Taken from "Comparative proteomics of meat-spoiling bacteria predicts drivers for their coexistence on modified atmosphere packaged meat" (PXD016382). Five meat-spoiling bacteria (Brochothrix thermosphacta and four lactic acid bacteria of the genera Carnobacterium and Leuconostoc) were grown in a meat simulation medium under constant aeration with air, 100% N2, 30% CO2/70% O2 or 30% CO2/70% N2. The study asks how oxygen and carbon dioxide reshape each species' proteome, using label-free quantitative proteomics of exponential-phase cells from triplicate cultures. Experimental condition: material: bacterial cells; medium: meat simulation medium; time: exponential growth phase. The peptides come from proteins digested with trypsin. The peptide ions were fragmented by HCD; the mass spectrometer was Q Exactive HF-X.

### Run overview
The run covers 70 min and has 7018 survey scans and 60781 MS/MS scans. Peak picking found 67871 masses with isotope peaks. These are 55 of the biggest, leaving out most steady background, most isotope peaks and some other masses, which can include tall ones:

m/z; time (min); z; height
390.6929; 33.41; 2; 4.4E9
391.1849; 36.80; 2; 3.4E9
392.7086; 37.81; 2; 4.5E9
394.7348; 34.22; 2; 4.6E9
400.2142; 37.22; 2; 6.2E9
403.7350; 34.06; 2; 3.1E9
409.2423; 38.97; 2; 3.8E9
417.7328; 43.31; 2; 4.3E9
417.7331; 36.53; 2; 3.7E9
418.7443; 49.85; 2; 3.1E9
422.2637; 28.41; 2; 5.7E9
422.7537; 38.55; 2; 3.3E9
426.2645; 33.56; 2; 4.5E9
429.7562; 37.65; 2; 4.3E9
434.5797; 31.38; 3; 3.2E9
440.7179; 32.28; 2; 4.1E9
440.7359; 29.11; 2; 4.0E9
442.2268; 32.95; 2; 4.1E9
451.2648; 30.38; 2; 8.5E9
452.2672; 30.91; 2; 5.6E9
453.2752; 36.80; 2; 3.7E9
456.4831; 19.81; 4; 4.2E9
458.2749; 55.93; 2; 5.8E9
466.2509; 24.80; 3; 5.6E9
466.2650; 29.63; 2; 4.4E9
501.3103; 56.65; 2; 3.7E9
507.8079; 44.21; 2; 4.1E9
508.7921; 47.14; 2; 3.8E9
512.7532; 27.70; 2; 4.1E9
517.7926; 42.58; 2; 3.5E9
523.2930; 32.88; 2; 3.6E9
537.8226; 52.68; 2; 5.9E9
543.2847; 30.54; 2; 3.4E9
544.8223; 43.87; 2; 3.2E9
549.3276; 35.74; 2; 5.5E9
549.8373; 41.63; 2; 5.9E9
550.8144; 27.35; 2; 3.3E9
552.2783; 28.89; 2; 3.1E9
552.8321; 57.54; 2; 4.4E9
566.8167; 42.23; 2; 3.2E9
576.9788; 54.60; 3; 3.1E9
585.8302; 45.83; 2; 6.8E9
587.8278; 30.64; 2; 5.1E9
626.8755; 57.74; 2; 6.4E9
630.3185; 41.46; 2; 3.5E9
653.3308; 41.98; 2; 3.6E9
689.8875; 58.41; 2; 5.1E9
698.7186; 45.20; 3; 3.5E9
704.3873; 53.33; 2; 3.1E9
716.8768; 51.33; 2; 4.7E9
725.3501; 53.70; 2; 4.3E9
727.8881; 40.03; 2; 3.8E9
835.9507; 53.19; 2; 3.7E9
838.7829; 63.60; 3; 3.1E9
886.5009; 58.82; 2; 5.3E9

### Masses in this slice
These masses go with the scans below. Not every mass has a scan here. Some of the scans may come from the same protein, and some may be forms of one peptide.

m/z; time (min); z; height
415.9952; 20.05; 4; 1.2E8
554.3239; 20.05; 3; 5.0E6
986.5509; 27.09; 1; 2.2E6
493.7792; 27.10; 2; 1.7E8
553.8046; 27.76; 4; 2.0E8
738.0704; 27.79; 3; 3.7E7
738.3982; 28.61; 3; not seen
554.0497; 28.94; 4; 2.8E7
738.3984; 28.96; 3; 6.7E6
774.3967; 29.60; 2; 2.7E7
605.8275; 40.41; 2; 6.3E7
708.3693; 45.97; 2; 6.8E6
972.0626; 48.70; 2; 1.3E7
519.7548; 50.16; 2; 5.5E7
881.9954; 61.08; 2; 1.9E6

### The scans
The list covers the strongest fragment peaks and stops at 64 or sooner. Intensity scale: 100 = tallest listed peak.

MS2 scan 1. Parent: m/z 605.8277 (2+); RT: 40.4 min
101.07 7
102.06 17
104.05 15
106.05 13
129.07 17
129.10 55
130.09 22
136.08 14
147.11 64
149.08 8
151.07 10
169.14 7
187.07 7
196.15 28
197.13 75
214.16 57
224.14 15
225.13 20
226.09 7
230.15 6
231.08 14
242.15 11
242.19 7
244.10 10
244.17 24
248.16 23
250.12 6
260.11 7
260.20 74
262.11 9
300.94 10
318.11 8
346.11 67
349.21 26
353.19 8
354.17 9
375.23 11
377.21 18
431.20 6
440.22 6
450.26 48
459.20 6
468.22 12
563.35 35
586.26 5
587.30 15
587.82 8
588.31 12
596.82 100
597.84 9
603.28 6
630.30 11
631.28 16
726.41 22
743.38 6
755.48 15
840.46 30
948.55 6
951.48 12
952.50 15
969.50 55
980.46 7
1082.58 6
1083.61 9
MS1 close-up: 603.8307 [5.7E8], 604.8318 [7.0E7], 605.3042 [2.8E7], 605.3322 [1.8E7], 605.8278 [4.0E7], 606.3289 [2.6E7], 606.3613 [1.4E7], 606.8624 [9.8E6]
Rank 1: QIENYLTTTK, 99%
Matched peaks:
147.11	y1
248.16	y2
349.21	y3
450.26	y4
563.35	y5
726.41	y6
840.46	y7
969.50	y8
1082.58	y9
242.15	b2
129.10	y1-H2O
130.09	y1-NH3
230.15	y2-H2O
224.14	b2-H2O
225.13	b2-NH3
353.19	b3-H2O
354.17	b3-NH3
468.22	b4-NH3
630.30	b5-H2O
631.28	b5-NH3
743.38	b6-H2O
101.07	a1
214.16	a2
596.82	p-H2O++
226.09	internal EN-H2O
244.10	internal EN
102.06	Imm-E
136.08	Imm-Y

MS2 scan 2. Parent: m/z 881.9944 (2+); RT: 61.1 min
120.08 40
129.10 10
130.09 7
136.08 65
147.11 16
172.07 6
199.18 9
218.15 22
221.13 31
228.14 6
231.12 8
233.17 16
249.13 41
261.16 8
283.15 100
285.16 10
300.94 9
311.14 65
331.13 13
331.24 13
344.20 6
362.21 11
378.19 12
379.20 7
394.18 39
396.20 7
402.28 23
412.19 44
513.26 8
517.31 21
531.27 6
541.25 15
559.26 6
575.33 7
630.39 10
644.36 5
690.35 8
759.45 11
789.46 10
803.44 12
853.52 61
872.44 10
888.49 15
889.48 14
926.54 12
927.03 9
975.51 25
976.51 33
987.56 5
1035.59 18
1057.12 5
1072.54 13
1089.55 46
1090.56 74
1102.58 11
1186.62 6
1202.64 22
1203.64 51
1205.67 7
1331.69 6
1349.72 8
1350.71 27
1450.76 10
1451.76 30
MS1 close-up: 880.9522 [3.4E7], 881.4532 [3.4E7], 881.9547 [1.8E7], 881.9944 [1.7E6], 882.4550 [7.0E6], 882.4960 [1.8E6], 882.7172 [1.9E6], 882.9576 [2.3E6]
Rank 1: ILSEDGIFVSVVTIDR, 60%
Matched peaks:
789.46	y7
1035.59	y9
1205.67	y11
199.18	a2
120.08	Imm-F

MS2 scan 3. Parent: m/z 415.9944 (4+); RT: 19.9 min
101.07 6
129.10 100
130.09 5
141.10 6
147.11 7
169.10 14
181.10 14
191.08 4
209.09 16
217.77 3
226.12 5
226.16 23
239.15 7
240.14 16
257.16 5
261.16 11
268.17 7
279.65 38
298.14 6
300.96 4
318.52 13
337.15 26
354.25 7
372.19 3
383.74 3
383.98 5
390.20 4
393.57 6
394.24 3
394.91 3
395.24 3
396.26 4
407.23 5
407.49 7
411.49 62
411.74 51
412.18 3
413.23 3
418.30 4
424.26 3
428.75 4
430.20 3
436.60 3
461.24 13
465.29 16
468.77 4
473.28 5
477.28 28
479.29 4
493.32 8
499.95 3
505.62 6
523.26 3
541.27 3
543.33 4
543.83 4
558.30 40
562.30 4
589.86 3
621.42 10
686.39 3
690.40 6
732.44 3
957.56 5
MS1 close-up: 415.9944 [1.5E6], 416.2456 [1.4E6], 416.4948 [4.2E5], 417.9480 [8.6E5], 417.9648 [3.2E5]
Rank 1: EPQKPKPAVKPAENK, 99%
Matched peaks:
147.11	y1
261.16	y2
390.20	y3
461.24	y4
558.30	y5
279.65	y5++
686.39	y6
428.75	y8++
477.28	y9++
318.52	y9+++
393.57	y11+++
383.74	y14++++
505.62	b14+++
129.10	y1-H2O
130.09	y1-NH3
372.19	y3-H2O
541.27	y5-NH3
468.77	y9-NH3++
209.09	b2-H2O
337.15	b3-H2O
562.30	b5-H2O
690.40	b6-H2O
957.56	b9-H2O
479.29	b9-H2O++
543.33	b10-H2O++
411.49	p-H2O++++
141.10	internal PA-CO
169.10	internal PA
226.12	internal PQ
226.16	internal KP
257.16	internal QK
268.17	internal PAV
298.14	internal PAE
354.25	internal KPK
396.26	internal KPAV
412.18	internal PAEN
493.32	internal PKPAV
621.42	internal PKPAVK
101.07	Imm-Q
383.98	y14++++ isotope
411.74	p-H2O++++ isotope
543.83	b10-H2O++ isotope

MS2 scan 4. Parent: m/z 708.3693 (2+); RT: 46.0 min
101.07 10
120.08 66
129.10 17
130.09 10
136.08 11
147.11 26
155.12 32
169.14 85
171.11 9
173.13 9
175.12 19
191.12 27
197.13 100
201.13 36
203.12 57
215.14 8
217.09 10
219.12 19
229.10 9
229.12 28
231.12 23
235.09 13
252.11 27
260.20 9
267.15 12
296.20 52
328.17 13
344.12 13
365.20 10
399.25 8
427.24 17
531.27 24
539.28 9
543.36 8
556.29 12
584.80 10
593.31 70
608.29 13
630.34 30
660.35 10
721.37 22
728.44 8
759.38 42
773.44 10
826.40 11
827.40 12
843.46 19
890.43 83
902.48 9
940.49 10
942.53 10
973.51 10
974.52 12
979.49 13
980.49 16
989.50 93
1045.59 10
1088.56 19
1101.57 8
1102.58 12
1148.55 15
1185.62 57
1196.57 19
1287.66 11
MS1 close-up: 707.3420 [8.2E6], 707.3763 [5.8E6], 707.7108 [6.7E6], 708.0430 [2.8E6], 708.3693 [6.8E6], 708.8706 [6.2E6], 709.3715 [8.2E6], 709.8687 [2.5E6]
Rank 1: VMPVVMEVNQNR, 99%
Matched peaks:
175.12	y1
531.27	y4
630.34	y5
759.38	y6
890.43	y7
989.50	y8
1088.56	y9
1185.62	y10
593.31	y10++
231.12	b2
328.17	b3
427.24	b4
584.80	y10-NH3++
203.12	a2
399.25	a4
296.20	internal PVV
556.29	internal PVVME
101.07	Imm-Q

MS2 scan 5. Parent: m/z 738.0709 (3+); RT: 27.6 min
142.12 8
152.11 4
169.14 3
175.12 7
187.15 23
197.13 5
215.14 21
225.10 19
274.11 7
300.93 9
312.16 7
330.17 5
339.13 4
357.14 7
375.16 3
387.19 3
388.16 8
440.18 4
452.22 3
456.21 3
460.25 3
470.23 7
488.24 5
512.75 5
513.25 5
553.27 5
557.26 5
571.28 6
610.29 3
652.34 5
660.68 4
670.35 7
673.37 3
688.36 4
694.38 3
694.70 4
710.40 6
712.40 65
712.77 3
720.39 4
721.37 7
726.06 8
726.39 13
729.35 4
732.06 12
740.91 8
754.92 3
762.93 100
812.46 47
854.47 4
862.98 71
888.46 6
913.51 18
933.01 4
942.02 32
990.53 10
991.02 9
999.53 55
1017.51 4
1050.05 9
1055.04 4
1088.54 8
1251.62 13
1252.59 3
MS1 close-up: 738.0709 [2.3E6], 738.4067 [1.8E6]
Rank 1: LTDGTTVTPNNTASRPSKPVR, 90%
Matched peaks:
175.12	y1
712.40	y13++
762.93	y14++
812.46	y15++
862.98	y16++
913.51	y17++
942.02	y18++
999.53	y19++
1050.05	y20++
215.14	b2
330.17	b3
387.19	b4
488.24	b5
688.36	b7
854.47	y16-NH3++
933.01	y18-H2O++
990.53	y19-H2O++
991.02	y19-NH3++
197.13	b2-H2O
312.16	b3-H2O
470.23	b5-H2O
571.28	b6-H2O
670.35	b7-H2O
187.15	a2
460.25	a5
732.06	p-H2O+++
274.11	internal TDG
375.16	internal TDGT
Likely co-fragmented peptide: SHYAESQGEQALR (2+), giving b2 225.10, b3 388.16, y6 673.37, y8 888.46, y9 1017.51, y11 1251.62

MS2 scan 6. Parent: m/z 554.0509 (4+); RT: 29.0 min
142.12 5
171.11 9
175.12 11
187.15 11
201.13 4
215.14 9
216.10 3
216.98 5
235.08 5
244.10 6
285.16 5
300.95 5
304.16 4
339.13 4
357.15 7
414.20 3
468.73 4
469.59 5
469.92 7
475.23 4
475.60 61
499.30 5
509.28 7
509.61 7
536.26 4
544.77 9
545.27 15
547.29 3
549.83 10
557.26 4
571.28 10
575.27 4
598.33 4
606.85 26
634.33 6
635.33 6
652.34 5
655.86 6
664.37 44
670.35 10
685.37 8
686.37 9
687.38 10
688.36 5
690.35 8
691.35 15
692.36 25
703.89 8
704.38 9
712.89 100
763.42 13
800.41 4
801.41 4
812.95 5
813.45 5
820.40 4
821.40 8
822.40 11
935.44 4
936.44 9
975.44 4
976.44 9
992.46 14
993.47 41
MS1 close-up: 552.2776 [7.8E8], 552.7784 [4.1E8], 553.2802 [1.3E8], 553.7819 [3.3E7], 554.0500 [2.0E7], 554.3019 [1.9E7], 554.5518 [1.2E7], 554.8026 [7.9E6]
Compared with scan 5, this peptide measures about 0.98 Da heavier. The peaks in common include scan 5's b2, b7 and y1. Moved by the same mass, divided by the ion's charge: that scan's y13++ to 712.89, y14++ to 763.42, y15++ to 812.95.
Rank 1: LTDGTTVTPN(deam)NTASRPSKPVR, 85%
Matched peaks:
175.12	y1
499.30	y9++
549.83	y10++
606.85	y11++
664.37	y12++
712.89	y13++
475.60	y13+++
763.42	y14++
509.28	y14+++
812.95	y15++
215.14	b2
688.36	b7
598.33	y11-NH3++
655.86	y12-NH3++
703.89	y13-H2O++
704.38	y13-NH3++
571.28	b6-H2O
670.35	b7-H2O
187.15	a2
201.13	internal TV
216.10	internal NT
509.61	y14+++ isotope
813.45	y15++ isotope

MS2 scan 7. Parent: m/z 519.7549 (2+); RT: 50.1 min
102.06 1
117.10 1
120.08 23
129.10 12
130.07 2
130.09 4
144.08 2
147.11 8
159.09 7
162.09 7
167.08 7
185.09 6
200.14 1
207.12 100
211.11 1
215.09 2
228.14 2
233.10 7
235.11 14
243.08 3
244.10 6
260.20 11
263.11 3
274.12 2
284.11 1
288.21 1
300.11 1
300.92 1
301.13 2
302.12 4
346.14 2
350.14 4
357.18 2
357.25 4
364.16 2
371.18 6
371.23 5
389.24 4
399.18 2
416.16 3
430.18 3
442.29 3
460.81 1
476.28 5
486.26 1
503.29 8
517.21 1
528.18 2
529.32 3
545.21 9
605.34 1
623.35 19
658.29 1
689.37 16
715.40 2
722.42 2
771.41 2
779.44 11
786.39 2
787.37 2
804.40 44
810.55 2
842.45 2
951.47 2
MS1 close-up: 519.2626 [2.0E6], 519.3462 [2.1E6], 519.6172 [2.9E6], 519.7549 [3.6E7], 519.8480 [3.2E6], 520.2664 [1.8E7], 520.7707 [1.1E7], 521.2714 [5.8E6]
Rank 1: SFDWNELK, 99%
Matched peaks:
147.11	y1
260.20	y2
389.24	y3
503.29	y4
689.37	y5
804.40	y6
951.47	y7
235.11	b2
350.14	b3
129.10	y1-H2O
130.09	y1-NH3
371.23	y3-H2O
486.26	y4-NH3
786.39	y6-H2O
787.37	y6-NH3
207.12	a2
244.10	internal NE
263.11	internal FD
274.12	internal DW-CO
301.13	internal WN
302.12	internal DW
357.18	internal NEL
416.16	internal DWN
430.18	internal WNE
545.21	internal DWNE
102.06	Imm-E
120.08	Imm-F
159.09	Imm-W
Likely co-fragmented peptide: DRGIVTEAWSPLGR (3+), giving y5 529.32, y6 715.40, b7 771.41, b8 842.45

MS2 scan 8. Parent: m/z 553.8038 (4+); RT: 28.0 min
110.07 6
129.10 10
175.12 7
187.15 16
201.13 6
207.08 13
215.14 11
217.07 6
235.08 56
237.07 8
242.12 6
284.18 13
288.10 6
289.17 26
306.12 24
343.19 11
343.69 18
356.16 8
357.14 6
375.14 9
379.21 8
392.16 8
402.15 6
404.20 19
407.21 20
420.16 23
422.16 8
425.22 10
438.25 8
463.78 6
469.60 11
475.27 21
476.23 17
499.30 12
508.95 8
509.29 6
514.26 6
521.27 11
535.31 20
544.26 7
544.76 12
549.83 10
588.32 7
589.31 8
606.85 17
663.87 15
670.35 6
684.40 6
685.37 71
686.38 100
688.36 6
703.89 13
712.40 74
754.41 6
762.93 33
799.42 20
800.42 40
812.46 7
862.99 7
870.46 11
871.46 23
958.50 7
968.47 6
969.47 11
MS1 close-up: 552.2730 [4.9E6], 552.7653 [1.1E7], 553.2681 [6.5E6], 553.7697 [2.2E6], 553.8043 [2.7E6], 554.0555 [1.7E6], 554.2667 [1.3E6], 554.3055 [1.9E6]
The same neutral mass as scan 5, in a different charge state and at about the same time. The peaks in common include scan 5's b2, b7, y1, y13++, y14++, y15++ and y16++.
Rank 1: LTDGTTVTPNNTASRPSKPVR, 99%
Matched peaks:
175.12	y1
463.78	y8++
499.30	y9++
549.83	y10++
606.85	y11++
663.87	y12++
712.40	y13++
475.27	y13+++
762.93	y14++
508.95	y14+++
812.46	y15++
862.99	y16++
215.14	b2
688.36	b7
703.89	y13-NH3++
754.41	y14-NH3++
670.35	b7-H2O
187.15	a2

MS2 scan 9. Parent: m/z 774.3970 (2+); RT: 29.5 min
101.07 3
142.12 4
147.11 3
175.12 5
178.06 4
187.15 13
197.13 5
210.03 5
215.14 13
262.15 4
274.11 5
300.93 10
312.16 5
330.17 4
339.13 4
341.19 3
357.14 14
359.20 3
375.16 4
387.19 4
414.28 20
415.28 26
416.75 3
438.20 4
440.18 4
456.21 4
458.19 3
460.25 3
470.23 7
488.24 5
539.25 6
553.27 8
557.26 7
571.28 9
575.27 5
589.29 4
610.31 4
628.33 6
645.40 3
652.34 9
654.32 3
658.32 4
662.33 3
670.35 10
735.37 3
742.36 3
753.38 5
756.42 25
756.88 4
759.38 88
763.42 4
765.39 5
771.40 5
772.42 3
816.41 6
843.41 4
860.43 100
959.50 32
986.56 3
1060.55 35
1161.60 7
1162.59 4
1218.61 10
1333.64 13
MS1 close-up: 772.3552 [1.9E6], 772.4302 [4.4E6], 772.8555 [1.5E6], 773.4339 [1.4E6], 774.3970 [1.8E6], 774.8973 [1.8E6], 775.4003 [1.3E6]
Against scan 5, this peptide measures about 664.41 Da lighter. The peaks in common include that scan's b2, b3, b4, b5 and y1.
Rank 1: LTDGTTVTPNNTASR, 99%
Matched peaks:
175.12	y1
262.15	y2
662.33	y6
759.38	y7
860.43	y8
959.50	y9
1060.55	y10
1161.60	y11
1218.61	y12
1333.64	y13
215.14	b2
330.17	b3
387.19	b4
488.24	b5
589.29	b6
742.36	y7-NH3
843.41	y8-NH3
658.32	y13-H2O++
197.13	b2-H2O
312.16	b3-H2O
470.23	b5-H2O
571.28	b6-H2O
670.35	b7-H2O
771.40	b8-H2O
187.15	a2
359.20	a4
460.25	a5
765.39	p-H2O++
274.11	internal TDG
375.16	internal TDGT

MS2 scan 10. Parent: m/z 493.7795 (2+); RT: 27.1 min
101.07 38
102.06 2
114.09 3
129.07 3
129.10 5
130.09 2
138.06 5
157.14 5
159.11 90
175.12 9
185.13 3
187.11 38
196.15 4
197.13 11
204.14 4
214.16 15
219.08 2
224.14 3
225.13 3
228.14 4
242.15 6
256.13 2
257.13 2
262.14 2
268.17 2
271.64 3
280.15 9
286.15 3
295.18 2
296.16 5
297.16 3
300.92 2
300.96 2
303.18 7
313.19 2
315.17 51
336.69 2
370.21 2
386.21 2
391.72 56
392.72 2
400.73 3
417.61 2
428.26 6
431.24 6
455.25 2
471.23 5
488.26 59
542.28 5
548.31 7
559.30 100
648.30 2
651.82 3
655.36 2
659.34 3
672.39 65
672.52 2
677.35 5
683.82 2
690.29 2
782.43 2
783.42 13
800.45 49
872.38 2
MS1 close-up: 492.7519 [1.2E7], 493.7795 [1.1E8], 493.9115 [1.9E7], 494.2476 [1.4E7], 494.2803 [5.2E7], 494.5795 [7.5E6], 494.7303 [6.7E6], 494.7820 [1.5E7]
Rank 1: SVQIAGQQR, 99%
Matched peaks:
175.12	y1
303.18	y2
431.24	y3
488.26	y4
559.30	y5
280.15	y5++
672.39	y6
336.69	y6++
800.45	y7
400.73	y7++
187.11	b2
315.17	b3
428.26	b4
286.15	y2-NH3
471.23	y4-NH3
542.28	y5-NH3
271.64	y5-NH3++
655.36	y6-NH3
783.42	y7-NH3
297.16	b3-H2O
159.11	a2
129.07	internal AG
157.14	internal IA-CO
185.13	internal IA
214.16	internal QI-CO
228.14	internal VQ
242.15	internal QI
257.13	internal QQ
313.19	internal QIA
370.21	internal QIAG
101.07	Imm-Q

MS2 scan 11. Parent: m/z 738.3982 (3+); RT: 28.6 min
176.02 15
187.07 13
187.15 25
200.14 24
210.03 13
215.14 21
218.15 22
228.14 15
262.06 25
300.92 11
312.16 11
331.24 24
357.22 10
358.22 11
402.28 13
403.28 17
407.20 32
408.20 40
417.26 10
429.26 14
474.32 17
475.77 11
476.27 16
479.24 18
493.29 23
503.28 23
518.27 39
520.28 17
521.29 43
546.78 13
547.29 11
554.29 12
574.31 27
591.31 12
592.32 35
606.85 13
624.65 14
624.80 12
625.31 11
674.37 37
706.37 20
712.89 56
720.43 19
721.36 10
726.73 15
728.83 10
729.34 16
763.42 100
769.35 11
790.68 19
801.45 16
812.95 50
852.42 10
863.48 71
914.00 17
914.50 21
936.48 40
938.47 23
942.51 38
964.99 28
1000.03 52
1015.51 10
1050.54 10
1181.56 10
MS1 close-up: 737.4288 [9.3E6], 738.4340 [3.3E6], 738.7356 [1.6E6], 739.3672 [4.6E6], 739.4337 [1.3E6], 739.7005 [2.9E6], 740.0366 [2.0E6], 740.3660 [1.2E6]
The same neutral mass as scan 6, in a different charge state and at about the same time. Shared peaks include that scan's b2, y11++, y13++, y14++ and y15++.
Rank 1: LTDGTTVTPN(deam)NTASRPSKPVR, 80%; or LTDGTTVTPNN(deam)TASRPSKPVR, 5%
Matched peaks (best match):
606.85	y11++
712.89	y13++
763.42	y14++
812.95	y15++
863.48	y16++
914.00	y17++
942.51	y18++
1000.03	y19++
1050.54	y20++
215.14	b2
312.16	b3-H2O
187.15	a2
914.50	y17++ isotope

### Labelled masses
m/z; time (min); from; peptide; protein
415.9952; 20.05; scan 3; EPQKPKPAVKPAENK; infB
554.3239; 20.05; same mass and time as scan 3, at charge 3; EPQKPKPAVKPAENK; infB
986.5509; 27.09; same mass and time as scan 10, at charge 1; SVQIAGQQR; Ribonuclease J (A0AB35FZ34)
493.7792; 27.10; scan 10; SVQIAGQQR; Ribonuclease J (A0AB35FZ34)
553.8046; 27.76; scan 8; LTDGTTVTPNNTASRPSKPVR; infB
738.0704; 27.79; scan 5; LTDGTTVTPNNTASRPSKPVR; infB
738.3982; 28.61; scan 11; LTDGTTVTPN(deam)NTASRPSKPVR (site uncertain); infB
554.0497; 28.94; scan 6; LTDGTTVTPN(deam)NTASRPSKPVR; infB
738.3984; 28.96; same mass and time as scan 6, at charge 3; LTDGTTVTPN(deam)NTASRPSKPVR; infB
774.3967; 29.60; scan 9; LTDGTTVTPNNTASR; infB
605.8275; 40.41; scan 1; QIENYLTTTK; Ribonuclease J (A0AB35FZ34)
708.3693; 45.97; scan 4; VMPVVMEVNQNR; Ribonuclease J (A0AB35FZ34)
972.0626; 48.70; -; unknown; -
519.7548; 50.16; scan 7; SFDWNELK; Ribonuclease J (A0AB35FZ34)
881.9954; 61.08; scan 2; ILSEDGIFVSVVTIDR (uncertain); Ribonuclease J (A0AB35FZ34), if the peptide is right

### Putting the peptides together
- Scans 1, 4, 7 and 10: 4 peptides of Ribonuclease J (KII88_04540, A0AB35FZ34). These scans cover residues 511-528, 549-560 and 567-575 of its 600 residues. Scan 2 may belong here too.
- Scans 3, 5, 6, 8, 9 and 11: 3 peptides of Translation initiation factor IF-2 (infB, A0AB35FX10). These scans cover residues 36-56 and 155-169 of its 836 residues.